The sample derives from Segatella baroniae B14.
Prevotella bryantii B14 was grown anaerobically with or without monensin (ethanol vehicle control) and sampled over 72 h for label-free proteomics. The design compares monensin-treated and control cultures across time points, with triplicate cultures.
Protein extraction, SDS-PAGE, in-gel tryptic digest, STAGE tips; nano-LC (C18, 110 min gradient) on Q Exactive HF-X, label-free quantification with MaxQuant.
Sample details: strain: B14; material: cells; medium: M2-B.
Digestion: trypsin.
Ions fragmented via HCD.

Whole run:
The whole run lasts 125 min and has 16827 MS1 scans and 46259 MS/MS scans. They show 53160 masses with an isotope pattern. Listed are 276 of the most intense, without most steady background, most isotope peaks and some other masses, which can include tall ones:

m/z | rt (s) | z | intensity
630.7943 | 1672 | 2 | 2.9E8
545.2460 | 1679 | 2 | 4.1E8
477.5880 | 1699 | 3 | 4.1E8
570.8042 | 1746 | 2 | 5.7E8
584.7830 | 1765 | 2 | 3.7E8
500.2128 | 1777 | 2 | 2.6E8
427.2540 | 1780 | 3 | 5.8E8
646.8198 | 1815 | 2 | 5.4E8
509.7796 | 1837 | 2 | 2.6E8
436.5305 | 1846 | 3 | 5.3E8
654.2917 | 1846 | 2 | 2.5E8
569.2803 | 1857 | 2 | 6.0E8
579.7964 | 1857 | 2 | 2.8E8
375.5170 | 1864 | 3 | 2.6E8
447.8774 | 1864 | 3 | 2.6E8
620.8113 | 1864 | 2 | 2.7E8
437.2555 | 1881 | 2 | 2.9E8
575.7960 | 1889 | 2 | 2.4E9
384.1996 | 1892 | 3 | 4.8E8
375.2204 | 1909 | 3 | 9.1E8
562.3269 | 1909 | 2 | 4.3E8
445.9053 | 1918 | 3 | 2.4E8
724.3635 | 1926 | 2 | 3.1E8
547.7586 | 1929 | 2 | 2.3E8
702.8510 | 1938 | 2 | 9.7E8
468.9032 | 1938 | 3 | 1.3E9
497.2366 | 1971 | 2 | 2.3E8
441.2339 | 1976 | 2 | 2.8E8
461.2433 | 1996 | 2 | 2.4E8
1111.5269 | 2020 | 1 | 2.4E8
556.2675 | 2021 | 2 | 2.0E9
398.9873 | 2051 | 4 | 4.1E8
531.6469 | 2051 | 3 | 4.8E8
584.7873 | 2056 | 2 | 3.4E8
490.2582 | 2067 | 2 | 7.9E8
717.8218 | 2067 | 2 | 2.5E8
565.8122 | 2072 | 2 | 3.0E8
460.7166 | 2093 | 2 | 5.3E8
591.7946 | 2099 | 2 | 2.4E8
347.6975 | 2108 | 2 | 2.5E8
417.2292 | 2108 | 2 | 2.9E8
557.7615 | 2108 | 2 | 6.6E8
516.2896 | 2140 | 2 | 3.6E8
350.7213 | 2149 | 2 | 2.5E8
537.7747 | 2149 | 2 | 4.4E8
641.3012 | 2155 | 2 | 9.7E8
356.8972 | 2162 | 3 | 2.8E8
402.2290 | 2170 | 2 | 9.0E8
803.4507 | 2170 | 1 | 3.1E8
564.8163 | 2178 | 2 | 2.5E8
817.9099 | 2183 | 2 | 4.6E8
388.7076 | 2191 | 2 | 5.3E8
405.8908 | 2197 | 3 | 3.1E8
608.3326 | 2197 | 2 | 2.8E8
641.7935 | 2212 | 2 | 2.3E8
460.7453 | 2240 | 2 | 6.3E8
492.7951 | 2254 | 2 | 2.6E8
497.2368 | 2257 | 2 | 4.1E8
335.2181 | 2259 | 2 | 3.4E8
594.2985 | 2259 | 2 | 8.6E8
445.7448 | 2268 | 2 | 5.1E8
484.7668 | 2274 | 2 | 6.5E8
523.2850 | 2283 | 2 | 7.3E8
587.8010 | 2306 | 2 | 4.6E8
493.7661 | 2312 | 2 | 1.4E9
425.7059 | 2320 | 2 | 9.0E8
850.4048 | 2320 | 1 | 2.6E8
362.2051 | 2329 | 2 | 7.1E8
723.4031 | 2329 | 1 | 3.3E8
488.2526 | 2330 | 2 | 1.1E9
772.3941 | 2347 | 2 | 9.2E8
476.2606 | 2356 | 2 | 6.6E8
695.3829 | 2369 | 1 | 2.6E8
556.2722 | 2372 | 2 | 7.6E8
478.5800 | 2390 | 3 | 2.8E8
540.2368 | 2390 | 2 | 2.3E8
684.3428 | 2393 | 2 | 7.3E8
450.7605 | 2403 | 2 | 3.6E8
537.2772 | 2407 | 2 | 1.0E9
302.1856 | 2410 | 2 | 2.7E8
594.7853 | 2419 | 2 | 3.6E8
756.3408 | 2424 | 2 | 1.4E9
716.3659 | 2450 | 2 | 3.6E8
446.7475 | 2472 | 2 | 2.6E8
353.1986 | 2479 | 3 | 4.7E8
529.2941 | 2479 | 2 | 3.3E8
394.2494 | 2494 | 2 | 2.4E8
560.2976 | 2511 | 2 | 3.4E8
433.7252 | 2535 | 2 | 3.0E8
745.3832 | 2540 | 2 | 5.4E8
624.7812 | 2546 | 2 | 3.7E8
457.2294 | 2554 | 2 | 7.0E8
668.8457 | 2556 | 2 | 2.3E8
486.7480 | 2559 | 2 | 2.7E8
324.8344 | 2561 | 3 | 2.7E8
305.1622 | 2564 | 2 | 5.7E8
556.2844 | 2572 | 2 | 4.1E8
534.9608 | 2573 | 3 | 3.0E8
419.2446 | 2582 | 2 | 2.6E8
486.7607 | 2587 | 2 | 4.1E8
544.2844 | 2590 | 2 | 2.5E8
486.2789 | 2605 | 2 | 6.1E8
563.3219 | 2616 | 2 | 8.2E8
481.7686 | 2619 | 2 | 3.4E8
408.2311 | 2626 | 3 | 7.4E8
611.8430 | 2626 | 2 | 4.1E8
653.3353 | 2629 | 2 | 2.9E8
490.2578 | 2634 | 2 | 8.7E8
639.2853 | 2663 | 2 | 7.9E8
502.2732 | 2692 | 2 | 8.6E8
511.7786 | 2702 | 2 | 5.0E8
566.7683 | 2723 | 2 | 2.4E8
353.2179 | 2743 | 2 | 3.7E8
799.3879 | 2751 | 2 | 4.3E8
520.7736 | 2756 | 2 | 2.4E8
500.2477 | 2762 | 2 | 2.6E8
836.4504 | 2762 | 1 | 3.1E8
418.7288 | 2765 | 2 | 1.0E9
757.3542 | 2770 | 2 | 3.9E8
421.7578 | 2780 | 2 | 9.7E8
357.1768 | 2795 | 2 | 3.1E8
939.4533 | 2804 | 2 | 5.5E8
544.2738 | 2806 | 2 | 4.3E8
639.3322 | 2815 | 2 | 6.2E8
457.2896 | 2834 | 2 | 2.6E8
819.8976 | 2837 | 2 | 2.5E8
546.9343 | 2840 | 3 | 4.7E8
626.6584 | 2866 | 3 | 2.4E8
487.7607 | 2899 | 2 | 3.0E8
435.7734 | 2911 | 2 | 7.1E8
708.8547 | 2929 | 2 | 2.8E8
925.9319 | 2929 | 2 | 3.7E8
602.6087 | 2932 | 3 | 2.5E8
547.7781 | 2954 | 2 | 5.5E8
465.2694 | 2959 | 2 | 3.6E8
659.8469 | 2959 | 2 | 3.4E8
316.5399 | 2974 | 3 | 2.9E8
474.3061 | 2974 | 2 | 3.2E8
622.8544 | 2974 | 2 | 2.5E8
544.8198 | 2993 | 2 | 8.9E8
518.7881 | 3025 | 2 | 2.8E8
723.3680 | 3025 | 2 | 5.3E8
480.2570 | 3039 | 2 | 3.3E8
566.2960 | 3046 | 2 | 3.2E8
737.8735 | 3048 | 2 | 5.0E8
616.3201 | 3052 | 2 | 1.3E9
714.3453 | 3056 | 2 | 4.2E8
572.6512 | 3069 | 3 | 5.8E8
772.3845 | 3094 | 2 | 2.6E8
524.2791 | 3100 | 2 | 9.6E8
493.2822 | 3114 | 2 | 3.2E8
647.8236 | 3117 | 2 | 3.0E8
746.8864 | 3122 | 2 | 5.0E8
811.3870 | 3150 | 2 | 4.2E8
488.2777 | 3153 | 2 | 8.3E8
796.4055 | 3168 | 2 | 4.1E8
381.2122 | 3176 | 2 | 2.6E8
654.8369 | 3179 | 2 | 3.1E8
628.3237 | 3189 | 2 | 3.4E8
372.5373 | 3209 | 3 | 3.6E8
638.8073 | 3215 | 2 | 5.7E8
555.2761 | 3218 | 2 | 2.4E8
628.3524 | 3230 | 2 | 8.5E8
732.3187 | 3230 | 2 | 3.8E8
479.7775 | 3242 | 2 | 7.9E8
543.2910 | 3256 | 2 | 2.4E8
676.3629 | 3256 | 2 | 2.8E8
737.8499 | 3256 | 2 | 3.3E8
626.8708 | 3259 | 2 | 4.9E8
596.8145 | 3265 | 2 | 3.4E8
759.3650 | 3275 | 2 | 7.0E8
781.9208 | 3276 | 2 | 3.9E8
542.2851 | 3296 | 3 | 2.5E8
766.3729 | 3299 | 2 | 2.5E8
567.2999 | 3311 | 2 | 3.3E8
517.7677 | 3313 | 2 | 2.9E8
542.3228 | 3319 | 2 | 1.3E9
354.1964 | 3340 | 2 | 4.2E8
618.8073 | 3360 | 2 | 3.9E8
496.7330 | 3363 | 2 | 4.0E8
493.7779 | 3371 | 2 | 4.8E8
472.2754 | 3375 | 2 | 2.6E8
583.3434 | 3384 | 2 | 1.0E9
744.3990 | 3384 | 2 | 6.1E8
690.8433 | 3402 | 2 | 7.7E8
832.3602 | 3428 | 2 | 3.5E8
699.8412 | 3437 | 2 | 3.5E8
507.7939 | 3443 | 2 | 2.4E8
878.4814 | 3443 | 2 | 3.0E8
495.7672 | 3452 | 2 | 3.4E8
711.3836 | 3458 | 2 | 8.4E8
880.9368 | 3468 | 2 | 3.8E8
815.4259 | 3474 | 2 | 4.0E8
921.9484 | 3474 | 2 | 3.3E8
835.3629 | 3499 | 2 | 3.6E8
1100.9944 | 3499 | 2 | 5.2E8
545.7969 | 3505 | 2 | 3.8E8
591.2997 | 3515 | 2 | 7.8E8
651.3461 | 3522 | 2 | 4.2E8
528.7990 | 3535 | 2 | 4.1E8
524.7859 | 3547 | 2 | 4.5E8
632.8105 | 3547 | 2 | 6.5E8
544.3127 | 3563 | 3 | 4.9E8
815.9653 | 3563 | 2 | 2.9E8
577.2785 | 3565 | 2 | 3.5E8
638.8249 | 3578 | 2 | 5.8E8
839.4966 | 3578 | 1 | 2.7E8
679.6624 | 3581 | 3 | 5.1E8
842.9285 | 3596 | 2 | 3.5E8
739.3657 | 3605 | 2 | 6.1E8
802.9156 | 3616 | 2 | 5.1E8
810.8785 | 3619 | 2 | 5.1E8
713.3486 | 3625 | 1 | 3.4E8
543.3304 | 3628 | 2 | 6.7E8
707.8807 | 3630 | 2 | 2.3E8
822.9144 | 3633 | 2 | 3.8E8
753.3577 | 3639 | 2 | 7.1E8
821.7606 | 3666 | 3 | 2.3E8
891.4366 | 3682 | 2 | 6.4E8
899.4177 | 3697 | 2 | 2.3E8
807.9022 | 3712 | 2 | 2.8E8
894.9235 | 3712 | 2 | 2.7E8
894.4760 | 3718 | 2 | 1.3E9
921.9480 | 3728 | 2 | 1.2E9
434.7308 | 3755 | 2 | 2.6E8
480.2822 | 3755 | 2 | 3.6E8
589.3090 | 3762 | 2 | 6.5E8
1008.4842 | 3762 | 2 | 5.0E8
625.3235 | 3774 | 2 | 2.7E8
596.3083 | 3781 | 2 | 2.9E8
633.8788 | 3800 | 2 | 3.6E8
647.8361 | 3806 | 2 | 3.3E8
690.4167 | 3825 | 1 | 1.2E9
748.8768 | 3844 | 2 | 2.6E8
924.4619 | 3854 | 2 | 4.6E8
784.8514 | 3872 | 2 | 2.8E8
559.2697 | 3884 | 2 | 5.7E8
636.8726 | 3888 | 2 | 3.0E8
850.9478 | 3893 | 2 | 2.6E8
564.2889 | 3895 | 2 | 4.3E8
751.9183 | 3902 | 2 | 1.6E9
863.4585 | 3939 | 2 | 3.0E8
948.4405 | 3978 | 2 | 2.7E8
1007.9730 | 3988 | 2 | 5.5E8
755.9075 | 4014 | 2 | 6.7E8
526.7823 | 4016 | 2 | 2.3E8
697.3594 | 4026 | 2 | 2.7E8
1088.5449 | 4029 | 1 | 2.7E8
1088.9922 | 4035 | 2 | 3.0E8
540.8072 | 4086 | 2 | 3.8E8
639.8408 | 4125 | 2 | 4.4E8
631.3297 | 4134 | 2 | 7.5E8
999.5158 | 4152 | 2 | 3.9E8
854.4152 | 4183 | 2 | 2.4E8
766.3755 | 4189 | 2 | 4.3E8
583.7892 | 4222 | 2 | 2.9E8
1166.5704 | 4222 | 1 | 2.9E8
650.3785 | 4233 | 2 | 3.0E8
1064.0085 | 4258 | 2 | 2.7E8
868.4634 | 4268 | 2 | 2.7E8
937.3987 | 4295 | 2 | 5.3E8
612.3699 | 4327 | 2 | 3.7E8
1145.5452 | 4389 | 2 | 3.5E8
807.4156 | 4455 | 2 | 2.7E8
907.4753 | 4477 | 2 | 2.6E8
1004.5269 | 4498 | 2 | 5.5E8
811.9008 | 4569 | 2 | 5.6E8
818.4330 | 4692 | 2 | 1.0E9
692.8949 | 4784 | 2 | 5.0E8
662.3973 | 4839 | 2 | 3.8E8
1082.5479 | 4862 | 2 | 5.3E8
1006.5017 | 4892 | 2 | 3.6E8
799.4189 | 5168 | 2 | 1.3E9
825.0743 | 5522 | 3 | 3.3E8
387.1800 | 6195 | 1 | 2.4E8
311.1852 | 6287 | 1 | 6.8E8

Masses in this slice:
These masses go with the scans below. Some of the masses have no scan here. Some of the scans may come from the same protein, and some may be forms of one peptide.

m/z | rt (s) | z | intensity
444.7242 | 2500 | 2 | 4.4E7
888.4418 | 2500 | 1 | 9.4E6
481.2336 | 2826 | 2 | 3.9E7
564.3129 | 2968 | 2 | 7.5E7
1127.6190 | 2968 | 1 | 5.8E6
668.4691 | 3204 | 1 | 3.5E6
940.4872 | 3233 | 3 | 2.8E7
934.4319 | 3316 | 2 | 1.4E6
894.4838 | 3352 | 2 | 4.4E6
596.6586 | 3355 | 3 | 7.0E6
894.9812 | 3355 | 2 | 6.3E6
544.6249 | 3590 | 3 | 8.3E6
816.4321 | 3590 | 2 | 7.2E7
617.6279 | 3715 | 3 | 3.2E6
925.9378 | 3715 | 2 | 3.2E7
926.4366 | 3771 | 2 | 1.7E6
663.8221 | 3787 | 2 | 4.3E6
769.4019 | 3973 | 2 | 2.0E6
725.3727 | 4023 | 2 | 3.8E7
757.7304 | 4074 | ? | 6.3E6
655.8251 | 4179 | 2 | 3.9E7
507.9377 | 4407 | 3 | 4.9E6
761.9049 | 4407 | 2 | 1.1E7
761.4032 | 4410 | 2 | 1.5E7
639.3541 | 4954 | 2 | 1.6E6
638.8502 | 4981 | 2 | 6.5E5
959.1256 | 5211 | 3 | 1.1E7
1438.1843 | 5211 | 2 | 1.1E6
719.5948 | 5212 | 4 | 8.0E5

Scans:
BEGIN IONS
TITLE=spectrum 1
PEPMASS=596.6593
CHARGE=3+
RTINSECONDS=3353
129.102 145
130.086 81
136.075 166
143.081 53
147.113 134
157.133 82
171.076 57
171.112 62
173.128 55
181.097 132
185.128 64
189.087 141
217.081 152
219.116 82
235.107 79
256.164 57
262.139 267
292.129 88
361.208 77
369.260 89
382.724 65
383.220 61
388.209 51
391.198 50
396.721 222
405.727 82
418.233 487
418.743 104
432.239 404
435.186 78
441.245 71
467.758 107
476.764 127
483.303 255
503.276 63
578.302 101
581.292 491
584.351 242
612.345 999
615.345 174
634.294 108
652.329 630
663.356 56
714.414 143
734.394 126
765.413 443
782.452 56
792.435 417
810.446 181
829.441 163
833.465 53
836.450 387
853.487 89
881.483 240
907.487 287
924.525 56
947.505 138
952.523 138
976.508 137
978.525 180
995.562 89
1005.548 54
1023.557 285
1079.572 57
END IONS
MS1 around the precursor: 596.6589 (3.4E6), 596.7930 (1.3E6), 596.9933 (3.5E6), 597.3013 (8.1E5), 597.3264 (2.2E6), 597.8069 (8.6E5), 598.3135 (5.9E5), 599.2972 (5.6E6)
Candidate sequences:
  RIVNEPTAAALAYGVDK - 99%
From: Chaperone protein DnaK (dnaK, D8DYF6, Segatella baroniae)
What each peak is: 129.102 [y1-18], 130.086 [y1-17], 136.075 [imm(Y)], 143.081 [int AA], 147.113 [y1], 157.133 [int AL-28], 185.128 [int AL], 235.107 [int AY], 256.164 [int AAL], 262.139 [y2], 292.129 [int AYG], 361.208 [y3], 369.260 [b3], 391.198 [int AYGV], 396.721 [b7-18^2], 405.727 [b7^2], 418.233 [y4], 432.239 [b8-18^2], 435.186 [int YGVD], 441.245 [b8^2], 467.758 [b9-18^2], 476.764 [b9^2], 483.303 [b4], 503.276 [b10-18^2], 581.292 [y5], 584.351 [a5], 612.345 [b5], 652.329 [y6], 765.413 [y7], 782.452 [a7], 792.435 [b7-18], 810.446 [b7], 836.450 [y8], 853.487 [a8], 881.483 [b8], 907.487 [y9], 924.525 [a9], 952.523 [b9], 978.525 [y10], 995.562 [a10], 1005.548 [b10-18], 1023.557 [b10], 1079.572 [y11]
Probably co-isolated: M[+15.9949]VNVAINGFGR, 2+, precursor 597.31. Ions: 663.356 [y6], 734.394 [y7], 833.465 [y8], 947.505 [y9]

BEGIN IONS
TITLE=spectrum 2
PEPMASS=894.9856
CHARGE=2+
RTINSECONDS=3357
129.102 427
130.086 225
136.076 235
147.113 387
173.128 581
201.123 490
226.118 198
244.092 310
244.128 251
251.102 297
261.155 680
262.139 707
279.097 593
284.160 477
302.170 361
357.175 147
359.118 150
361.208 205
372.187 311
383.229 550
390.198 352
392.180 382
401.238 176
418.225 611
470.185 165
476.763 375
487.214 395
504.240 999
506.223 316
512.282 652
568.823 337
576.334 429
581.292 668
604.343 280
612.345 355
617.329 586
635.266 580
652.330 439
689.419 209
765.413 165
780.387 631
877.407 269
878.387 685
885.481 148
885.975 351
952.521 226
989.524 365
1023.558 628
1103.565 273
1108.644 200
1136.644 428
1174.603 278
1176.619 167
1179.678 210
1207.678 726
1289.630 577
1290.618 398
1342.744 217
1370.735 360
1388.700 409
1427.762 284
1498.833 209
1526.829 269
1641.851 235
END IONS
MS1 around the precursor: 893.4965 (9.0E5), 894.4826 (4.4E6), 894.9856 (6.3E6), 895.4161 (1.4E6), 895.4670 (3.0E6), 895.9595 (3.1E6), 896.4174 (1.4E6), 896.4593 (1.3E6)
Candidate sequences:
  RIVNEPTAAALAYGVDK isolated at M+1 - 99%
From: Chaperone protein DnaK (dnaK, D8DYF6, Segatella baroniae)
What each peak is: 129.102 [y1-18], 130.086 [y1-17], 136.076 [imm(Y)], 147.113 [y1], 244.128 [y2-18], 262.139 [y2], 361.208 [y3], 418.225 [y4], 476.763 [b9^2], 512.282 [b10^2], 568.823 [b11^2], 581.292 [y5], 604.343 [b12^2], 612.345 [b5], 652.330 [y6], 765.413 [y7], 885.481 [prec-18^2], 885.975 [prec-17^2], 952.521 [b9], 1023.558 [b10], 1108.644 [a11], 1136.644 [b11], 1176.619 [y12], 1179.678 [a12], 1207.678 [b12], 1342.744 [a13], 1370.735 [b13], 1427.762 [b14], 1498.833 [a15], 1526.829 [b15], 1641.851 [b16]

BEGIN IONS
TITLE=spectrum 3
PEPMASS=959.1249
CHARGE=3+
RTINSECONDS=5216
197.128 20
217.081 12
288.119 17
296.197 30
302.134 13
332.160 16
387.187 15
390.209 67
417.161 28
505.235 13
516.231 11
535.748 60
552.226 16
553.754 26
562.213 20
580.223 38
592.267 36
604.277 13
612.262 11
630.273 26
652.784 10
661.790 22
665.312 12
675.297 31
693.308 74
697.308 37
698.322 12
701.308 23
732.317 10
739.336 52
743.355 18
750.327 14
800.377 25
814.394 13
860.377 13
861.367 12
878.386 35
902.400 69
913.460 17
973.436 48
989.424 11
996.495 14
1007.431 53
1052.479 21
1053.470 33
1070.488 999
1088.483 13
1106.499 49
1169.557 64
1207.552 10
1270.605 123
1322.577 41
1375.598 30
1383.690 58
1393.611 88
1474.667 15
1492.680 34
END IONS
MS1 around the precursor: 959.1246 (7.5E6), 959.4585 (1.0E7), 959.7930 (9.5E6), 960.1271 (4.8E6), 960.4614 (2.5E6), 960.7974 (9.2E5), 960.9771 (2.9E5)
Candidate sequences:
  TAEDYLGQEVTDAVITVPAYFSDSQR - 99%
From: Chaperone protein DnaK (dnaK, D8DYF6, Segatella baroniae)
What each peak is: 197.128 [int VP], 217.081 [int TD], 288.119 [int TDA], 302.134 [b3], 332.160 [int PAY], 387.187 [int VTDA], 390.209 [y3], 417.161 [b4], 505.235 [y4], 535.748 [y9^2], 552.226 [a5], 562.213 [b5-18], 580.223 [b5], 592.267 [y5], 665.312 [a6], 675.297 [b6-18], 693.308 [b6], 732.317 [b7-18], 739.336 [y6], 750.327 [b7], 860.377 [b8-18], 861.367 [b8-17], 878.386 [b8], 902.400 [y7], 973.436 [y8], 989.424 [b9-18], 1007.431 [b9], 1052.479 [y9-18], 1053.470 [y9-17], 1070.488 [y9], 1088.483 [b10-18], 1106.499 [b10], 1169.557 [y10], 1207.552 [b11], 1270.605 [y11], 1322.577 [b12], 1375.598 [b13-18], 1383.690 [y12], 1393.611 [b13], 1474.667 [b14-18], 1492.680 [b14]

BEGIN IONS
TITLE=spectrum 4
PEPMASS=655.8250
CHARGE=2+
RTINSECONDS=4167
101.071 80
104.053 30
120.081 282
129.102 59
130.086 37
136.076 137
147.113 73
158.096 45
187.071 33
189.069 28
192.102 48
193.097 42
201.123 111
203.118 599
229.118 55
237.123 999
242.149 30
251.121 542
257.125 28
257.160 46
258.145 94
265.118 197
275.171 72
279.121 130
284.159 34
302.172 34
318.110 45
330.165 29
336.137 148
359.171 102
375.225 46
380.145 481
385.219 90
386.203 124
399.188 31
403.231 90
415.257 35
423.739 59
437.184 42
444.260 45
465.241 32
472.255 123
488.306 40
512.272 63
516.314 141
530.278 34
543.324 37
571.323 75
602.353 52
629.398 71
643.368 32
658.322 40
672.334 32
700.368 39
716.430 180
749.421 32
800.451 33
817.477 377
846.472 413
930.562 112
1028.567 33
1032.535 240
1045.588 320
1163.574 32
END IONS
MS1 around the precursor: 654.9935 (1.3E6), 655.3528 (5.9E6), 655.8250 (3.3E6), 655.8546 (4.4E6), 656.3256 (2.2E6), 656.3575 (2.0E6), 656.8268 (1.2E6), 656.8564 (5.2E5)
Candidate sequences:
  FMGEPFNLVEK - 99%
From: Chaperone protein DnaK (dnaK, D8DYF6, Segatella baroniae)
What each peak is: 104.053 [imm(M)], 120.081 [imm(F)], 129.102 [y1-18], 130.086 [y1-17], 147.113 [y1], 251.121 [a2], 258.145 [y2-18], 279.121 [b2], 318.110 [int MGE], 336.137 [b3], 359.171 [int PFN], 375.225 [y3], 423.739 [y7^2], 472.255 [int PFNL], 488.306 [y4], 571.323 [int PFNLV], 602.353 [y5], 700.368 [int PFNLVE], 749.421 [y6], 846.472 [y7], 1032.535 [y9], 1163.574 [y10]
Probably co-isolated: TYDITSLLQQK, 2+, precursor 655.35. Ions: 265.118 [b2], 275.171 [y2], 380.145 [b3], 403.231 [y3], 516.314 [y4], 629.398 [y5], 716.430 [y6], 817.477 [y7], 930.562 [y8], 1045.588 [y9]

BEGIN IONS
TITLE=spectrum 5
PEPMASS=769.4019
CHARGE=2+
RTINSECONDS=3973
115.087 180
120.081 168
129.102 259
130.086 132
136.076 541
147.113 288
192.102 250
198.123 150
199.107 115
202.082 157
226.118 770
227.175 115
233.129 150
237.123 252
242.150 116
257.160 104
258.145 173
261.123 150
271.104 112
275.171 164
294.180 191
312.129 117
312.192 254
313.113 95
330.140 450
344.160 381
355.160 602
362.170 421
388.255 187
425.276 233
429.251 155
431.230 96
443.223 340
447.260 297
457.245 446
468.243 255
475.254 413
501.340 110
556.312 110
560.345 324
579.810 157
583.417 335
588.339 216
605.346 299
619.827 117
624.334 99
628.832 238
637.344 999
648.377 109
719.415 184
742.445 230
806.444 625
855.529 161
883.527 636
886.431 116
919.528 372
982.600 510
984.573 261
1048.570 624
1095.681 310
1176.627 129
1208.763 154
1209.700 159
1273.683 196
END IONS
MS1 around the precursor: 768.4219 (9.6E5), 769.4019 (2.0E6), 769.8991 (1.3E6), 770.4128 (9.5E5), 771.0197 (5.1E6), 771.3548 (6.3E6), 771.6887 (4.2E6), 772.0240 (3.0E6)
Candidate sequences:
  YTPQEISAM[+15.9949]ILQK - 99%
From: Chaperone protein DnaK (dnaK, D8DYF6, Segatella baroniae)
What each peak is: 129.102 [y1-18], 130.086 [y1-17], 136.076 [imm(Y)], 147.113 [y1], 237.123 [a2], 257.160 [y2-18], 258.145 [y2-17], 275.171 [y2], 344.160 [b3-18], 355.160 [int PQE], 362.170 [b3], 388.255 [y3], 468.243 [int PQEI], 501.340 [y4], 579.810 [y10-18^2], 605.346 [y11-64^2], 628.832 [y11-17^2], 637.344 [y11^2], 648.377 [y5], 719.415 [y6], 742.445 [y7-64], 806.444 [y7], 855.529 [y8-64], 919.528 [y8], 984.573 [y9-64], 1048.570 [y9], 1176.627 [y10], 1273.683 [y11]

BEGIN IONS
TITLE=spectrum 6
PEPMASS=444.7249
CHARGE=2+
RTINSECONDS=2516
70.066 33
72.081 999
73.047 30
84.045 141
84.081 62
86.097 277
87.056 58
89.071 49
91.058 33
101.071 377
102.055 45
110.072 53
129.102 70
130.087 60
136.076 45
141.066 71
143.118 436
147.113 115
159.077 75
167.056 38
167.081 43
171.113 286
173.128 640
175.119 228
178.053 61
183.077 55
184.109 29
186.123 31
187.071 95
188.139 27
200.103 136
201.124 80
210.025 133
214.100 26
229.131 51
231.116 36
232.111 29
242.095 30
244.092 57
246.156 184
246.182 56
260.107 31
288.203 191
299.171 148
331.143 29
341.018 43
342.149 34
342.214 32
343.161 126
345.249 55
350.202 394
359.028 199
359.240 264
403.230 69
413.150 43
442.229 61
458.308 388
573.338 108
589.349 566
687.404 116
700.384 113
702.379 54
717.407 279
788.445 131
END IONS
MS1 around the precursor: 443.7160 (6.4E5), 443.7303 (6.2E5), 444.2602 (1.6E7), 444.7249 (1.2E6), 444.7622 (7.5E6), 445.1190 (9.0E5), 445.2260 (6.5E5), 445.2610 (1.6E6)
Candidate sequences:
  ADEGIDLR - 90%
From: Chaperone protein DnaK (dnaK, D8DYF6, Segatella baroniae)
What each peak is: 84.045 [imm(E-18)], 86.097 [imm(L/I)], 102.055 [imm(E)], 159.077 [a2], 175.119 [y1], 187.071 [b2], 288.203 [y2], 403.230 [y3], 573.338 [y5], 702.379 [y6]
Probably co-isolated: VAQMVIAR, 2+, precursor 444.26. Ions: 171.113 [b2], 246.156 [y2], 299.171 [b3], 359.240 [y3], 458.308 [y4], 589.349 [y5], 717.407 [y6], 788.445 [y7]

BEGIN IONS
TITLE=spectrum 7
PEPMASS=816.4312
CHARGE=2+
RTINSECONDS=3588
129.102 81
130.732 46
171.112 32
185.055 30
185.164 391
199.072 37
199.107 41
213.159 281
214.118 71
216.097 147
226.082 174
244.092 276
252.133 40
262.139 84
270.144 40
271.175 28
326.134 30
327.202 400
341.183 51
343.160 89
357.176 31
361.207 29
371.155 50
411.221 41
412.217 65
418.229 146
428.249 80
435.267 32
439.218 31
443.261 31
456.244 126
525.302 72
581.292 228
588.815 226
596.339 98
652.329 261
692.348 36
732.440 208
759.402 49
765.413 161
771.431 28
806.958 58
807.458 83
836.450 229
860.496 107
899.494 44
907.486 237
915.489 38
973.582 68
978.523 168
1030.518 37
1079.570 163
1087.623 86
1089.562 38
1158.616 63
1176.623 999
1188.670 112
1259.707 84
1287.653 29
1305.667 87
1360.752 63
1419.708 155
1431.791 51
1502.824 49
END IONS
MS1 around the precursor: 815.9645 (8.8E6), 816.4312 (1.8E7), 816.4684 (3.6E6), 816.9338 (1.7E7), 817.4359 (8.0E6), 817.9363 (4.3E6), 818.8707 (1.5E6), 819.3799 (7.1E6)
Compared with scan 1, this peptide measures about 156.11 Da lighter. Shared peaks include scan 1's y4, y5, y6, y7, y8, y9, y10 and y11. Shifted by that mass: that scan's b4 to 327.202 (b3 here), b5 to 456.244 (b4 here).
Candidate sequences:
  IVNEPTAAALAYGVDK - 99%
From: Chaperone protein DnaK (dnaK, D8DYF6, Segatella baroniae)
What each peak is: 129.102 [y1-18], 171.112 [int PT-28], 185.164 [a2], 199.107 [int PT], 213.159 [b2], 214.118 [int VN], 216.097 [int NE-28], 226.082 [int NE-18], 244.092 [int NE], 252.133 [int PTA-18], 262.139 [y2], 270.144 [int PTA], 327.202 [b3], 341.183 [int PTAA], 343.160 [int VNE], 361.207 [y3], 412.217 [int PTAAA], 418.229 [y4], 428.249 [a4], 439.218 [b4-17], 456.244 [b4], 525.302 [int PTAAAL], 581.292 [y5], 588.815 [y12^2], 652.329 [y6], 765.413 [y7], 836.450 [y8], 907.486 [y9], 978.523 [y10], 1079.570 [y11], 1158.616 [y12-18], 1176.623 [y12], 1287.653 [y13-18], 1305.667 [y13], 1419.708 [y14]
Probably co-isolated: KAATATNLQPTVLFR, 2+, precursor 815.97. Ions: 271.175 [b3], 435.267 [y3], 443.261 [b5], 732.440 [y6], 771.431 [b8], 860.496 [y7], 899.494 [b9], 973.582 [y8], 1087.623 [y9], 1188.670 [y10], 1259.707 [y11], 1360.752 [y12], 1431.791 [y13], 1502.824 [y14]

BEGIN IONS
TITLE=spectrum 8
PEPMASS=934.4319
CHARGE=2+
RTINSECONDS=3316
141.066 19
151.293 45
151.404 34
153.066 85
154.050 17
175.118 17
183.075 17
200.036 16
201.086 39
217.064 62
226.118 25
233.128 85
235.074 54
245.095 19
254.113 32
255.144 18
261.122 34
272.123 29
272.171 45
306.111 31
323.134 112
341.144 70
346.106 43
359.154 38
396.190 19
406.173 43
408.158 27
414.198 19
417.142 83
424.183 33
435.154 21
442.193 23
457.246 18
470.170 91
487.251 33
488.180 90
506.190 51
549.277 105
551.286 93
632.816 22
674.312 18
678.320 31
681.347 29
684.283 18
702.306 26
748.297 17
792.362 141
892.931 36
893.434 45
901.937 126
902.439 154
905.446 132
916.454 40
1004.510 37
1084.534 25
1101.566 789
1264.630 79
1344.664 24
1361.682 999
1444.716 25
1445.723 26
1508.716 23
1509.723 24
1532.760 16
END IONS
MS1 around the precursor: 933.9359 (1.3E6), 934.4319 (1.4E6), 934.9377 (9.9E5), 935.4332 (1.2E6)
Candidate sequences:
  EAASM[+15.9949]PYPVINEGGYPR isolated at M+1 - 90%
From: Chaperone protein DnaK (dnaK, D8DYF6, Segatella baroniae)
What each peak is: 175.118 [y1], 183.075 [b2-18], 201.086 [b2], 217.064 [int SM[+15.9949]-18], 233.128 [int PY-28], 235.074 [int SM[+15.9949]], 245.095 [int M[+15.9949]P], 254.113 [b3-18], 255.144 [y2-17], 261.122 [int PY], 272.123 [b3], 272.171 [y2], 306.111 [int ASM[+15.9949]], 341.144 [b4-18], 359.154 [b4], 408.158 [int M[+15.9949]PY], 414.198 [int INEG], 442.193 [b5-64], 457.246 [int PYPV], 488.180 [b5-18], 506.190 [b5], 549.277 [y5], 551.286 [y10^2], 632.816 [y11^2], 678.320 [y6], 681.347 [y12^2], 702.306 [b7-64], 748.297 [b7-18], 792.362 [y7], 901.937 [prec-64^2], 902.439 [prec-64^2 iso1], 905.446 [y8], 1004.510 [y9], 1084.534 [y10-17], 1101.566 [y10], 1264.630 [y11], 1344.664 [y12-17], 1361.682 [y12], 1444.716 [y13-64], 1445.723 [y13-64 iso1], 1508.716 [y13], 1509.723 [y13 iso1]

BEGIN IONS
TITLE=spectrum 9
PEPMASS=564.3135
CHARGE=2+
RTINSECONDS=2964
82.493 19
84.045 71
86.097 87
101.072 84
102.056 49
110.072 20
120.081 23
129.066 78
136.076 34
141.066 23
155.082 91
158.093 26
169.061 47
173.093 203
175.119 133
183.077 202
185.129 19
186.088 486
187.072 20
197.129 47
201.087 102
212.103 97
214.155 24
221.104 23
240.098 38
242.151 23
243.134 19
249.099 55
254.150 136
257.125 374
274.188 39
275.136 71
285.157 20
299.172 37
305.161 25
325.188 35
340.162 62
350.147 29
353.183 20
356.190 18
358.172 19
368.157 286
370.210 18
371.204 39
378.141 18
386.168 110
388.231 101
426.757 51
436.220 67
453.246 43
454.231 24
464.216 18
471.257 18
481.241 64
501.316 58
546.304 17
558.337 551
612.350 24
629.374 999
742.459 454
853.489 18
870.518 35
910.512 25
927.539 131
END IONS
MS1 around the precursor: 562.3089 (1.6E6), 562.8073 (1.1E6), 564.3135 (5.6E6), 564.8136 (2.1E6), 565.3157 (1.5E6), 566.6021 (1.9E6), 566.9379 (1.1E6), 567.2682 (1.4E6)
Candidate sequences:
  EAGQIAGLNVR - 99%
From: Chaperone protein DnaK (dnaK, D8DYF6, Segatella baroniae)
What each peak is: 84.045 [imm(E-18)], 86.097 [imm(L/I)], 101.072 [imm(Q)], 102.056 [a1], 129.066 [int AG], 158.093 [y1-17], 173.093 [a2], 175.119 [y1], 183.077 [b2-18], 185.129 [int IA], 186.088 [int GQ], 201.087 [b2], 214.155 [int QI-28], 240.098 [b3-18], 242.151 [int QI], 257.125 [int AGQ], 274.188 [y2], 285.157 [int GLN], 299.172 [int GQI], 358.172 [a4], 368.157 [b4-18], 370.210 [int AGQI], 371.204 [y3-17], 386.168 [b4], 388.231 [y3], 481.241 [b5-18], 501.316 [y4], 558.337 [y5], 612.350 [y6-17], 629.374 [y6], 742.459 [y7], 853.489 [y8-17], 870.518 [y8], 910.512 [y9-17], 927.539 [y9]

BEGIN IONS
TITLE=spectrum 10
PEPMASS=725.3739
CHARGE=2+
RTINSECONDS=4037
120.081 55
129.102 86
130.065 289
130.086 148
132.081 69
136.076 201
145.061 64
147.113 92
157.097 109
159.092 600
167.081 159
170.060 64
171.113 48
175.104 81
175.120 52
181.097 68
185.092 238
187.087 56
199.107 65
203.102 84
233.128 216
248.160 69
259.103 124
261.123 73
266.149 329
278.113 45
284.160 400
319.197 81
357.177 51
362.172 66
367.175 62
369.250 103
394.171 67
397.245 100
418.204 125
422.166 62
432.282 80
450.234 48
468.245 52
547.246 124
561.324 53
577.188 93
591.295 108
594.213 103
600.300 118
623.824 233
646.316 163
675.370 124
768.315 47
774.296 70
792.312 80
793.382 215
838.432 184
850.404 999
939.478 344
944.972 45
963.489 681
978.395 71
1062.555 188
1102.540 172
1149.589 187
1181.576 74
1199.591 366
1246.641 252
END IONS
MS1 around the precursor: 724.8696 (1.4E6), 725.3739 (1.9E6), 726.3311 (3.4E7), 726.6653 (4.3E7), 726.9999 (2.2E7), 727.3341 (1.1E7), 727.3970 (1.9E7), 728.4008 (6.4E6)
Candidate sequences:
  TTPSVIGFVEGGER isolated at M+1 - 99%
From: Chaperone protein DnaK (dnaK, D8DYF6, Segatella baroniae)
What each peak is: 120.081 [imm(F)], 175.120 [y1], 185.092 [b2-18], 203.102 [b2], 266.149 [int PSV-18], 284.160 [int PSV], 397.245 [int PSVI], 418.204 [y4], 468.245 [b5-18], 547.246 [y5], 623.824 [y12^2], 646.316 [y6], 793.382 [y7], 850.404 [y8], 963.489 [y9], 1062.555 [y10], 1149.589 [y11], 1246.641 [y12]

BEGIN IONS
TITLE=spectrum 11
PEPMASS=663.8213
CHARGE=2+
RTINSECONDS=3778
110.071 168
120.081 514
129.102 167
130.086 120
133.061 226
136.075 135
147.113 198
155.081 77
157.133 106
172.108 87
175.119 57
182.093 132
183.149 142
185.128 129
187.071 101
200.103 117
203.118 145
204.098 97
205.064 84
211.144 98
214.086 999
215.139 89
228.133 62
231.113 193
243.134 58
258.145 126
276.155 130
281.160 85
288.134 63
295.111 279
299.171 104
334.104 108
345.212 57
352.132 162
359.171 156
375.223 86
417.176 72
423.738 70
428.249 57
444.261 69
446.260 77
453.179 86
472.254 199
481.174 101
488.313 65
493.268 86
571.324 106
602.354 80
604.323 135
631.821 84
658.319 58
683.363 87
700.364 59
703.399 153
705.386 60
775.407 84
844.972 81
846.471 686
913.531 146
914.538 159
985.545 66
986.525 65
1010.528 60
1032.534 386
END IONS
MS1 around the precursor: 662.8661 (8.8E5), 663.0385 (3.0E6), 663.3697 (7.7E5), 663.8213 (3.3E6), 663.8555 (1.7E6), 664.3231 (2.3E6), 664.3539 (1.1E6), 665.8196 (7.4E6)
Against scan 4, this peptide measures about 15.99 Da heavier. Shared peaks include that scan's y1, y3, y5, y7, y7^2 and y9. Moved by the same mass: that scan's b2 to 295.111, b3 to 352.132.
Candidate sequences:
  FM[+15.9949]GEPFNLVEK - 99%
From: Chaperone protein DnaK (dnaK, D8DYF6, Segatella baroniae)
What each peak is: 120.081 [imm(F)], 129.102 [y1-18], 130.086 [y1-17], 147.113 [y1], 231.113 [b2-64], 258.145 [y2-18], 276.155 [y2], 288.134 [b3-64], 295.111 [b2], 334.104 [int M[+15.9949]GE], 352.132 [b3], 359.171 [int PFN], 375.223 [y3], 417.176 [b4-64], 423.738 [y7^2], 453.179 [a4], 472.254 [int PFNL], 481.174 [b4], 571.324 [int PFNLV], 602.354 [y5], 631.821 [prec-64^2], 700.364 [int PFNLVE], 846.471 [y7], 1032.534 [y9]

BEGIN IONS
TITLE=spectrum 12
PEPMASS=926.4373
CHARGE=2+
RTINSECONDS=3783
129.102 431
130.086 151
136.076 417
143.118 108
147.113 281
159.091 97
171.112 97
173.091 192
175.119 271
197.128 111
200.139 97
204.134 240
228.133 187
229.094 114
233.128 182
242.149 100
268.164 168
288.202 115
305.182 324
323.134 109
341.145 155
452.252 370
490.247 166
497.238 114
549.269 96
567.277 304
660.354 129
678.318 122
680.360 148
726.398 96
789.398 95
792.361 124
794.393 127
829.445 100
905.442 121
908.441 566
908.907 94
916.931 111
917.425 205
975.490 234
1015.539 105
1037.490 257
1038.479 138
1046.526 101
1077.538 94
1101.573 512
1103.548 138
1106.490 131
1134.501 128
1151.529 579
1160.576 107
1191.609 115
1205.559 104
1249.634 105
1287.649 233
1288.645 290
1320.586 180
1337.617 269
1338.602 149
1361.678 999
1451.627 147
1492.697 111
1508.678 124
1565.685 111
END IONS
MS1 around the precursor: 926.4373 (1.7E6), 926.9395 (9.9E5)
Candidate sequences:
  EAASMPYPVINEGGYPR isolated at M+1 - 99%
From: Chaperone protein DnaK (dnaK, D8DYF6, Segatella baroniae)
What each peak is: 136.076 [imm(Y)], 173.091 [a2], 175.119 [y1], 341.145 [b4-18], 549.269 [y5], 678.318 [y6], 792.361 [y7], 905.442 [y8], 916.931 [prec-18^2], 917.425 [prec-17^2], 1101.573 [y10], 1361.678 [y12], 1492.697 [y13]

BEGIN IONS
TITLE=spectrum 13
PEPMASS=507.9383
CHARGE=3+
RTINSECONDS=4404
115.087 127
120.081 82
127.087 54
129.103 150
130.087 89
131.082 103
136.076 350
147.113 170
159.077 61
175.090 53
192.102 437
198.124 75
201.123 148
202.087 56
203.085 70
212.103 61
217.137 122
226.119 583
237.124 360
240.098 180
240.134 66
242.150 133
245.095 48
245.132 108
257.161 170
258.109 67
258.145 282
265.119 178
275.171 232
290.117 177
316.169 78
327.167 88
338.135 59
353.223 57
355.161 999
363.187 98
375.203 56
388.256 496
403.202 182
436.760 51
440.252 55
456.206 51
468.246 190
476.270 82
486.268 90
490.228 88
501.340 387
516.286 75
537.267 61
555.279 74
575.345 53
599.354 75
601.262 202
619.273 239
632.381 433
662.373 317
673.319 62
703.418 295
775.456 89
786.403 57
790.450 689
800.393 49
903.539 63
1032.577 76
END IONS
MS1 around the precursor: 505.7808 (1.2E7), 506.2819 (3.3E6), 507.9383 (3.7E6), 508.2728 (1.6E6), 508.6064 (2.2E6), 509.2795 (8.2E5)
Against scan 5, the neutral mass is about 16.00 Da lighter. The peaks in common include that scan's y1, y2, y3 and y4. Shifted by that mass: that scan's y5 to 632.381, y6 to 703.418, y7 to 790.450, y8 to 903.539, y9 to 1032.577.
Candidate sequences:
  YTPQEISAMILQK - 99%
From: Chaperone protein DnaK (dnaK, D8DYF6, Segatella baroniae)
What each peak is: 129.103 [y1-18], 130.087 [y1-17], 131.082 [int SA-28], 136.076 [imm(Y)], 147.113 [y1], 159.077 [int SA], 175.090 [int AM-28], 198.124 [int PQ-28], 201.123 [int IS], 203.085 [int AM], 217.137 [int MI-28], 226.119 [int PQ], 237.124 [a2], 240.098 [int QE-18], 242.150 [int LQ], 245.132 [int MI], 257.161 [y2-18], 258.109 [int QE], 258.145 [y2-17], 265.119 [b2], 275.171 [y2], 290.117 [int SAM], 316.169 [int AMI], 327.167 [int TPQ], 355.161 [int PQE], 388.256 [y3], 403.202 [int ISAM], 456.206 [int TPQE], 468.246 [int PQEI], 490.228 [b4], 501.340 [y4], 555.279 [int PQEIS], 601.262 [b5-18], 619.273 [b5], 632.381 [y5], 703.418 [y6], 790.450 [y7], 903.539 [y8], 1032.577 [y9]

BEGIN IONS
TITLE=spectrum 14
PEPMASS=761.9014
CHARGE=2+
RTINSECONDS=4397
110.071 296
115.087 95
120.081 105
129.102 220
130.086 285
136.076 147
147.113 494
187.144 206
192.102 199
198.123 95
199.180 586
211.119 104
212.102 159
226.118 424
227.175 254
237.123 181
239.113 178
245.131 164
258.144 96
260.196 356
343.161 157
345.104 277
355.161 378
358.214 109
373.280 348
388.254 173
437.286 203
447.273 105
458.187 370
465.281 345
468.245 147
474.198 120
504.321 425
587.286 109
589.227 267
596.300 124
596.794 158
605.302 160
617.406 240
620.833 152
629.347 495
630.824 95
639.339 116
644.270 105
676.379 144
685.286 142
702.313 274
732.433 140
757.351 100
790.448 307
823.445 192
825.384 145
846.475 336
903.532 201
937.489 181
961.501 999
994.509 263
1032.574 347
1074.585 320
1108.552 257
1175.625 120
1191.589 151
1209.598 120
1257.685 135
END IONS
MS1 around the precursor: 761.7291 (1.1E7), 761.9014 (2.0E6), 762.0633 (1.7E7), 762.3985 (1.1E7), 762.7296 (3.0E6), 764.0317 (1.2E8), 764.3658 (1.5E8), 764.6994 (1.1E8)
Candidate sequences:
  YTPQEISAMILQK isolated at M+1 - 99%
From: Chaperone protein DnaK (dnaK, D8DYF6, Segatella baroniae)
What each peak is: 129.102 [y1-18], 130.086 [y1-17], 136.076 [imm(Y)], 147.113 [y1], 237.123 [a2], 258.144 [y2-17], 355.161 [int PQE], 358.214 [int MIL], 388.254 [y3], 468.245 [int PQEI], 620.833 [y11-17^2], 629.347 [y11^2], 790.448 [y7], 903.532 [y8], 1032.574 [y9], 1257.685 [y11]

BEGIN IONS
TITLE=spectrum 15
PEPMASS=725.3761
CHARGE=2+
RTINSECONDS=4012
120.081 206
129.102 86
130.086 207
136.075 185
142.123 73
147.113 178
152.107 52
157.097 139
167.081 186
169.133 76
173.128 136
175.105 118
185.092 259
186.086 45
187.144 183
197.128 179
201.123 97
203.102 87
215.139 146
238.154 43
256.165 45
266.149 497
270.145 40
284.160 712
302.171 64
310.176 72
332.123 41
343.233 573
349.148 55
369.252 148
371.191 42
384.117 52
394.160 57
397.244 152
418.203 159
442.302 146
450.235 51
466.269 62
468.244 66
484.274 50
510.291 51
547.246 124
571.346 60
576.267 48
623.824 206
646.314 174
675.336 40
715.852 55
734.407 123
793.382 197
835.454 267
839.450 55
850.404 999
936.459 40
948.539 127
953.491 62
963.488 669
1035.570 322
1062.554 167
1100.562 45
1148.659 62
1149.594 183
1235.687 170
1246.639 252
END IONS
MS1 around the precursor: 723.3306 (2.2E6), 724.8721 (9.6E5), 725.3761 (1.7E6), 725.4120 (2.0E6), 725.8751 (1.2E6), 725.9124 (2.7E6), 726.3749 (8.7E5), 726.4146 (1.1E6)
Candidate sequences:
  TTPSVIGFVEGGER isolated at M+1 - 99%
From: Chaperone protein DnaK (dnaK, D8DYF6, Segatella baroniae)
What each peak is: 120.081 [imm(F)], 175.105 [a2], 185.092 [b2-18], 203.102 [b2], 266.149 [int PSV-18], 284.160 [int PSV], 397.244 [int PSVI], 418.203 [y4], 468.244 [b5-18], 547.246 [y5], 623.824 [y12^2], 646.314 [y6], 793.382 [y7], 850.404 [y8], 963.488 [y9], 1062.554 [y10], 1149.594 [y11], 1246.639 [y12]

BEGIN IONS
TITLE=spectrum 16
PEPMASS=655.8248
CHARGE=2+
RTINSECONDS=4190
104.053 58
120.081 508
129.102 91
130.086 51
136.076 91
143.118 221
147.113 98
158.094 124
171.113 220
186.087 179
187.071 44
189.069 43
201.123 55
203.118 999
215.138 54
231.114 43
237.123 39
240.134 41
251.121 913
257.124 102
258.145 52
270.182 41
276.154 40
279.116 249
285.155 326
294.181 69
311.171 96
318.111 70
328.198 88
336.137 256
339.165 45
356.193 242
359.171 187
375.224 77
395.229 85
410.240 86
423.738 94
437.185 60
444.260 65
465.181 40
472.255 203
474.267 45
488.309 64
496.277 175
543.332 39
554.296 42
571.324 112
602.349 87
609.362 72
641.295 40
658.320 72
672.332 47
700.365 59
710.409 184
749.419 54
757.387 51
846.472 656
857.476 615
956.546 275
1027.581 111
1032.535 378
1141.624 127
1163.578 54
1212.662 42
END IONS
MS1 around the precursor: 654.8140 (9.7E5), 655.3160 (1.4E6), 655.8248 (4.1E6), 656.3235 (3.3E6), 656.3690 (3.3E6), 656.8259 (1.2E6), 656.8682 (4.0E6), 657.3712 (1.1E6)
Same precursor as scan 4 and at about the same time. Recurring here: that scan's y3, y4, y5, y6, y7, y7^2, y9 and y10.
Candidate sequences:
  FMGEPFNLVEK - 99%
From: Chaperone protein DnaK (dnaK, D8DYF6, Segatella baroniae)
What each peak is: 104.053 [imm(M)], 120.081 [imm(F)], 129.102 [y1-18], 130.086 [y1-17], 147.113 [y1], 251.121 [a2], 258.145 [y2-18], 276.154 [y2], 279.116 [b2], 318.111 [int MGE], 336.137 [b3], 359.171 [int PFN], 375.224 [y3], 423.738 [y7^2], 437.185 [a4], 465.181 [b4], 472.255 [int PFNL], 488.309 [y4], 571.324 [int PFNLV], 602.349 [y5], 700.365 [int PFNLVE], 749.419 [y6], 846.472 [y7], 1032.535 [y9], 1163.578 [y10]
Probably co-isolated: VANAVFTITTFK, 2+, precursor 656.37. Ions: 171.113 [b2], 285.155 [b3], 294.181 [y2], 356.193 [b4], 395.229 [y3], 496.277 [y4], 609.362 [y5], 710.409 [y6], 857.476 [y7], 956.546 [y8], 1027.581 [y9], 1141.624 [y10], 1212.662 [y11]

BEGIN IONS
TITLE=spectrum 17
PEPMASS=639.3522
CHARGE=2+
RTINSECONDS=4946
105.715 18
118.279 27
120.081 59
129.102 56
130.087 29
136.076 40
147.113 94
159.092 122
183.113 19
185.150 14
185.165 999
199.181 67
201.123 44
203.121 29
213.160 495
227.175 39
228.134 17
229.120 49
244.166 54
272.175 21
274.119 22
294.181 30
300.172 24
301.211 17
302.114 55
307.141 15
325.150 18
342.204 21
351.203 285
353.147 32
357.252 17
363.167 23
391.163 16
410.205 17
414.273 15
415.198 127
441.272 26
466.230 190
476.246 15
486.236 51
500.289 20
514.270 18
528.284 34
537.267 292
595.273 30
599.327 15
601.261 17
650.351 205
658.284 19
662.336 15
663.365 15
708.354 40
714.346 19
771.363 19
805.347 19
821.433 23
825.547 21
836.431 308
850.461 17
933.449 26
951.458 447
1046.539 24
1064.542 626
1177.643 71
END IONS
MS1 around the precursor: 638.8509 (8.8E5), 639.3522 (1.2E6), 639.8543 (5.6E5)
Candidate sequences:
  VIIDWLADGFK isolated at M+1 - 99%
From: Chaperone protein DnaK (dnaK, D8DYF6, Segatella baroniae)
What each peak is: 120.081 [imm(F)], 129.102 [y1-18], 130.087 [y1-17], 147.113 [y1], 159.092 [imm(W)], 185.165 [a2], 199.181 [int II-28], 201.123 [int ID-28], 213.160 [b2], 227.175 [int II], 229.120 [int ID], 272.175 [int WL-28], 274.119 [int DW-28], 294.181 [y2], 300.172 [int WL], 302.114 [int DW], 342.204 [int IID], 351.203 [y3], 391.163 [int ADGF], 410.205 [y7-17^2], 415.198 [int IDW], 441.272 [b4], 466.230 [y4], 486.236 [int DWLA], 528.284 [int IIDW], 537.267 [y5], 650.351 [y6], 836.431 [y7], 933.449 [y8-18], 951.458 [y8], 1046.539 [y9-18], 1064.542 [y9]

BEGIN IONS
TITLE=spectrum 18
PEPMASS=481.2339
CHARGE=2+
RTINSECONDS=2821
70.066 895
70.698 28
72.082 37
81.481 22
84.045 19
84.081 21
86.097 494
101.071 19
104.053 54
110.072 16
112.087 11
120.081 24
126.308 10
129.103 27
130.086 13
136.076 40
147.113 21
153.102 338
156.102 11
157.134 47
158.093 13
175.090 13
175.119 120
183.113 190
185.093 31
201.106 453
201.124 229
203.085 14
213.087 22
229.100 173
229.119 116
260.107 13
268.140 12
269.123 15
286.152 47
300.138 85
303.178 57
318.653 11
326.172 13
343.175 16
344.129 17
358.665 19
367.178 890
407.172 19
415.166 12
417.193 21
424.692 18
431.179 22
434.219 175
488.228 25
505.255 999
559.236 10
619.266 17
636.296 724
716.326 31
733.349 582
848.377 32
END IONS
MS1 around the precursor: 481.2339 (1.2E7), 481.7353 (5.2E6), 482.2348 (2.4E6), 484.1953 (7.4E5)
Candidate sequences:
  LDPMAMQR - 99%
From: Chaperone protein DnaK (dnaK, D8DYF6, Segatella baroniae)
What each peak is: 70.066 [imm(P)], 84.045 [imm(Q-17)], 86.097 [imm(L/I)], 101.071 [imm(Q)], 104.053 [imm(M)], 112.087 [imm(R-17)], 158.093 [y1-17], 175.090 [int MA-28], 175.119 [y1], 185.093 [int DP-28], 201.106 [int PM-28], 201.124 [a2], 203.085 [int MA], 213.087 [int DP], 229.100 [int PM], 229.119 [b2], 260.107 [int MQ], 286.152 [y2-17], 300.138 [int PMA], 303.178 [y2], 318.653 [y5^2], 326.172 [b3], 344.129 [int DPM], 358.665 [y6-17^2], 367.178 [y6^2], 415.166 [int DPMA], 417.193 [y3-17], 424.692 [y7^2], 431.179 [int PMAM], 434.219 [y3], 488.228 [y4-17], 505.255 [y4], 559.236 [int PMAMQ], 619.266 [y5-17], 636.296 [y5], 716.326 [y6-17], 733.349 [y6], 848.377 [y7]

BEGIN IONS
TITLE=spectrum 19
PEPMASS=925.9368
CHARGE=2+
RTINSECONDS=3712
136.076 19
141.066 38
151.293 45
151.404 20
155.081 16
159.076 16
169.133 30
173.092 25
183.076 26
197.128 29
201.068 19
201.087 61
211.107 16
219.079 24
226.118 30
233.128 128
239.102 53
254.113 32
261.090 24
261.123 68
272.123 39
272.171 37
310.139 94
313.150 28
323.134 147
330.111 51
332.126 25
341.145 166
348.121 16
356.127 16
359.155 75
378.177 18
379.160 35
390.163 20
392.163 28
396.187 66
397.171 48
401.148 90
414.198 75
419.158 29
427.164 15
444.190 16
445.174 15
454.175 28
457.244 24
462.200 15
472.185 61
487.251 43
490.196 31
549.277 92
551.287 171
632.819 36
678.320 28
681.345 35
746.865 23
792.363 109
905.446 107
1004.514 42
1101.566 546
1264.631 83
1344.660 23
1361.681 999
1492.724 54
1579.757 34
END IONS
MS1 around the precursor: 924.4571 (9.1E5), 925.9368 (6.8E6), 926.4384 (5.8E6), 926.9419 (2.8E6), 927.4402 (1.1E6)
Candidate sequences:
  EAASMPYPVINEGGYPR - 99%
From: Chaperone protein DnaK (dnaK, D8DYF6, Segatella baroniae)
What each peak is: 136.076 [imm(Y)], 141.066 [int AS-18], 159.076 [int AS], 169.133 [int PV-28], 173.092 [a2], 183.076 [b2-18], 197.128 [int PV], 201.068 [int SM-18], 201.087 [b2], 219.079 [int SM], 233.128 [int PY-28], 254.113 [b3-18], 261.123 [int PY], 272.123 [b3], 272.171 [y2], 341.145 [b4-18], 359.155 [b4], 392.163 [int MPY], 414.198 [int INEG], 457.244 [int PYPV], 462.200 [a5], 472.185 [b5-18], 490.196 [b5], 549.277 [y5], 551.287 [y10^2], 632.819 [y11^2], 678.320 [y6], 681.345 [y12^2], 746.865 [y13^2], 792.363 [y7], 905.446 [y8], 1004.514 [y9], 1101.566 [y10], 1264.631 [y11], 1344.660 [y12-17], 1361.681 [y12], 1492.724 [y13], 1579.757 [y14]

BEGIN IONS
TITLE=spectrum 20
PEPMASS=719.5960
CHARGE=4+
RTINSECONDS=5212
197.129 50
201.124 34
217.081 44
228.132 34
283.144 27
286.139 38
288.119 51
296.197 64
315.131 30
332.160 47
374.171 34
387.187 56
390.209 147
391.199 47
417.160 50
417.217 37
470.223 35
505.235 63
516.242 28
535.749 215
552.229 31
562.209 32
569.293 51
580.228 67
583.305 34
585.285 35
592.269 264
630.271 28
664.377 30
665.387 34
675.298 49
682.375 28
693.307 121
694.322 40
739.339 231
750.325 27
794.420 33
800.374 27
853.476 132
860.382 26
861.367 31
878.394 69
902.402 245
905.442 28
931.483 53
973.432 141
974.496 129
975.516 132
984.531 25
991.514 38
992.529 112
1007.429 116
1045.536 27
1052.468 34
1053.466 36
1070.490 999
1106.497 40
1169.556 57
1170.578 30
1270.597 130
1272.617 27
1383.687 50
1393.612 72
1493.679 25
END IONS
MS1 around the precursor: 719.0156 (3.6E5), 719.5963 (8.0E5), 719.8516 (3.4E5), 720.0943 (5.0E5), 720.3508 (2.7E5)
Same neutral mass as scan 3, in a different charge state and at about the same time. The peaks in common include scan 3's y6, y7, y8, y9, y9^2, y10, y11 and y12.
Candidate sequences:
  TAEDYLGQEVTDAVITVPAYFSDSQR - 99%
From: Chaperone protein DnaK (dnaK, D8DYF6, Segatella baroniae)
What each peak is: 197.129 [int VP], 201.124 [int VT], 217.081 [int TD], 286.139 [int DAV], 288.119 [y5-17^2], 315.131 [int GQE], 332.160 [int PAY], 387.187 [int VTDA], 390.209 [y3], 417.160 [b4], 505.235 [y4], 535.749 [y9^2], 552.229 [a5], 562.209 [b5-18], 580.228 [b5], 585.285 [y10^2], 592.269 [y5], 675.298 [b6-18], 693.307 [b6], 739.339 [y6], 750.325 [b7], 860.382 [b8-18], 861.367 [b8-17], 878.394 [b8], 902.402 [y7], 973.432 [y8], 1007.429 [b9], 1052.468 [y9-18], 1053.466 [y9-17], 1070.490 [y9], 1106.497 [b10], 1169.556 [y10], 1270.597 [y11], 1383.687 [y12], 1393.612 [b13]

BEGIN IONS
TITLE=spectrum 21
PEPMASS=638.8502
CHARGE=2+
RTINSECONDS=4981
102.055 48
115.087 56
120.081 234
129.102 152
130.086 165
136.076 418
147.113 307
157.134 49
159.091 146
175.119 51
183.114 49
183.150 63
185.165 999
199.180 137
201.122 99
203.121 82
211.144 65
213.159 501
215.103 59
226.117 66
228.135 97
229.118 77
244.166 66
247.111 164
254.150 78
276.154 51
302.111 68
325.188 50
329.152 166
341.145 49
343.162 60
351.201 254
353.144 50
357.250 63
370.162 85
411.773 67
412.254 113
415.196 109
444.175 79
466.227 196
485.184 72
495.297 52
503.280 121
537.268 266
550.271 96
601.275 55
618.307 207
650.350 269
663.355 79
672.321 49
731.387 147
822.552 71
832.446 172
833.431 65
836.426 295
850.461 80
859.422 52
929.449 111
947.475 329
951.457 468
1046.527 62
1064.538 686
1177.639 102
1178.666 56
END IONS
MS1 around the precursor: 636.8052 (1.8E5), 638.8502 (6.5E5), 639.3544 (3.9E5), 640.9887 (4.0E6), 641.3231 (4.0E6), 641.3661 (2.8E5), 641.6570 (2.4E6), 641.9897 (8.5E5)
Candidate sequences:
  VIIDWLADGFK - 99%
From: Chaperone protein DnaK (dnaK, D8DYF6, Segatella baroniae)
What each peak is: 120.081 [imm(F)], 129.102 [y1-18], 130.086 [y1-17], 147.113 [y1], 159.091 [imm(W)], 185.165 [a2], 201.122 [int ID-28], 213.159 [b2], 229.118 [int ID], 302.111 [int DW], 351.201 [y3], 415.196 [int IDW], 466.227 [y4], 537.268 [y5], 650.350 [y6], 836.426 [y7], 951.457 [y8], 1046.527 [y9-18], 1064.538 [y9], 1177.639 [y10]

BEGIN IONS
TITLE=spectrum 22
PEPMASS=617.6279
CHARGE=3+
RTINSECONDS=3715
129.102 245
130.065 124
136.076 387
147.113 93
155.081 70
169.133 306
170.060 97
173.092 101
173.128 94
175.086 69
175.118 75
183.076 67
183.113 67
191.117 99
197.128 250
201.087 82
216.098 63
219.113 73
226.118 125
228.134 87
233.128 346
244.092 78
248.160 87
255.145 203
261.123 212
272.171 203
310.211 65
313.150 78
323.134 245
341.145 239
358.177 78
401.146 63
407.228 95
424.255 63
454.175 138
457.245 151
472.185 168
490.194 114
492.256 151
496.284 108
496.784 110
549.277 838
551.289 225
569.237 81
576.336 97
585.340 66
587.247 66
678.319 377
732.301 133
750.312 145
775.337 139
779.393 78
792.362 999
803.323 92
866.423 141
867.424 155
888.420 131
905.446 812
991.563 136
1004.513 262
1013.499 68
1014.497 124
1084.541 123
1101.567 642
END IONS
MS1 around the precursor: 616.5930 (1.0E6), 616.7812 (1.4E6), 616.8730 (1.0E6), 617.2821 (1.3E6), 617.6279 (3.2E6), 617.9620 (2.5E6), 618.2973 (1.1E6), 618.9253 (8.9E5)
The same neutral mass as scan 19, in a different charge state and at about the same time. Shared peaks include scan 19's y2, y5, y6, y7, y8, y9, y10 and y10^2.
Candidate sequences:
  EAASMPYPVINEGGYPR - 99%
From: Chaperone protein DnaK (dnaK, D8DYF6, Segatella baroniae)
What each peak is: 136.076 [imm(Y)], 169.133 [int PV-28], 173.092 [a2], 175.118 [y1], 183.076 [b2-18], 197.128 [int PV], 201.087 [b2], 216.098 [int NE-28], 228.134 [int IN], 233.128 [int PY-28], 244.092 [int NE], 255.145 [y2-17], 261.123 [int PY], 272.171 [y2], 310.211 [int PVI], 341.145 [b4-18], 358.177 [int PYP], 424.255 [int PVIN], 457.245 [int PYPV], 472.185 [b5-18], 490.194 [b5], 492.256 [y4], 549.277 [y5], 551.289 [y10^2], 569.237 [b6-18], 587.247 [b6], 678.319 [y6], 732.301 [b7-18], 750.312 [b7], 775.337 [y7-17], 792.362 [y7], 888.420 [y8-17], 905.446 [y8], 1004.513 [y9], 1084.541 [y10-17], 1101.567 [y10]

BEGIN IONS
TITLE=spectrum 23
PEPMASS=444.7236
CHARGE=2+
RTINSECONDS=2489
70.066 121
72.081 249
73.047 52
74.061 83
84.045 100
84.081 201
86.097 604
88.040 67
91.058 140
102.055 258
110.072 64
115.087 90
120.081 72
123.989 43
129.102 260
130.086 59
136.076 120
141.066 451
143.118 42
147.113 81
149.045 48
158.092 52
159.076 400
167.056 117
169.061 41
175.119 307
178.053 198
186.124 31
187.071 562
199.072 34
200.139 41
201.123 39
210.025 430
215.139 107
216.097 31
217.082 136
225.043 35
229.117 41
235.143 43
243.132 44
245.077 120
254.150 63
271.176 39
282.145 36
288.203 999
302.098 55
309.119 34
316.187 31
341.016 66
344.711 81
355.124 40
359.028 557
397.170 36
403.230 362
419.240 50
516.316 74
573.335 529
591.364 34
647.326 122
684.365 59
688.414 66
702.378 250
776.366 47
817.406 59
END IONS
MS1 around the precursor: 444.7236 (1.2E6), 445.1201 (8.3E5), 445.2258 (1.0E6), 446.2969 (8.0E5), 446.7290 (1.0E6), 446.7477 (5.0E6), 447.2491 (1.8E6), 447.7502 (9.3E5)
The same precursor as scan 6 and at about the same time. Shared peaks include that scan's b2, y1, y2, y3, y5 and y6.
Candidate sequences:
  ADEGIDLR - 99%
From: Chaperone protein DnaK (dnaK, D8DYF6, Segatella baroniae)
What each peak is: 84.045 [imm(E-18)], 86.097 [imm(L/I)], 88.040 [imm(D)], 102.055 [imm(E)], 158.092 [y1-17], 159.076 [a2], 169.061 [b2-18], 175.119 [y1], 187.071 [b2], 201.123 [int ID-28], 217.082 [int DE-28], 229.117 [int ID], 245.077 [int DE], 271.176 [y2-17], 288.203 [y2], 302.098 [int DEG], 355.124 [b4-18], 403.230 [y3], 516.316 [y4], 573.335 [y5], 684.365 [y6-18], 702.378 [y6], 817.406 [y7]

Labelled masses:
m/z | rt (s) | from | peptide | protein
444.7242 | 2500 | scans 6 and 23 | ADEGIDLR | dnaK
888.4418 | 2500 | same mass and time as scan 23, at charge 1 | ADEGIDLR | dnaK
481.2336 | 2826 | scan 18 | LDPMAMQR | dnaK
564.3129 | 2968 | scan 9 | EAGQIAGLNVR | dnaK
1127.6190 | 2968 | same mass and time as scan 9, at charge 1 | EAGQIAGLNVR | dnaK
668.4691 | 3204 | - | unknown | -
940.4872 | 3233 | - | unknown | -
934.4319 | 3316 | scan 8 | EAASM[+15.9949]PYPVINEGGYPR isolated at M+1 | dnaK
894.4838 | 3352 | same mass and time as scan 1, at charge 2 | RIVNEPTAAALAYGVDK | dnaK
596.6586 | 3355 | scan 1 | RIVNEPTAAALAYGVDK | dnaK
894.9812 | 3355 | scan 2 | RIVNEPTAAALAYGVDK isolated at M+1 | dnaK
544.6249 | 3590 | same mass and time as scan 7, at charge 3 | IVNEPTAAALAYGVDK | dnaK
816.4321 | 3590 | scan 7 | IVNEPTAAALAYGVDK | dnaK
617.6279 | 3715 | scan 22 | EAASMPYPVINEGGYPR | dnaK
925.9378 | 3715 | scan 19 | EAASMPYPVINEGGYPR | dnaK
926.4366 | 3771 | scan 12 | EAASMPYPVINEGGYPR isolated at M+1 | dnaK
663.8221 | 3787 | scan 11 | FM[+15.9949]GEPFNLVEK | dnaK
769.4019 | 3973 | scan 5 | YTPQEISAM[+15.9949]ILQK | dnaK
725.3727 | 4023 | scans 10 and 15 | TTPSVIGFVEGGER isolated at M+1 | dnaK
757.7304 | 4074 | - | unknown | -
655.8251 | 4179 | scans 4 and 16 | FMGEPFNLVEK | dnaK
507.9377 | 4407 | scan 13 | YTPQEISAMILQK | dnaK
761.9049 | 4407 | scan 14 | YTPQEISAMILQK isolated at M+1 | dnaK
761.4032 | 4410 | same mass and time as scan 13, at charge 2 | YTPQEISAMILQK | dnaK
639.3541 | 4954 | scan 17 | VIIDWLADGFK isolated at M+1 | dnaK
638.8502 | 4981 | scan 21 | VIIDWLADGFK | dnaK
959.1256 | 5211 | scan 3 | TAEDYLGQEVTDAVITVPAYFSDSQR | dnaK
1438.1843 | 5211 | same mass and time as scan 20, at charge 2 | TAEDYLGQEVTDAVITVPAYFSDSQR | dnaK
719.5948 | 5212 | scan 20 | TAEDYLGQEVTDAVITVPAYFSDSQR | dnaK

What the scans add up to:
- Scans 1, 2, 3, 4, 5, 6, 7, 8, 9, 10, 11, 12, 13, 14, 15, 16, 17, 18, 19, 20, 21, 22 and 23: 11 peptides of Chaperone protein DnaK (dnaK, D8DYF6, Segatella baroniae). These scans cover residues 35-48, 72-99, 107-119, 123-148, 153-180 and 228-254 of its 633 residues.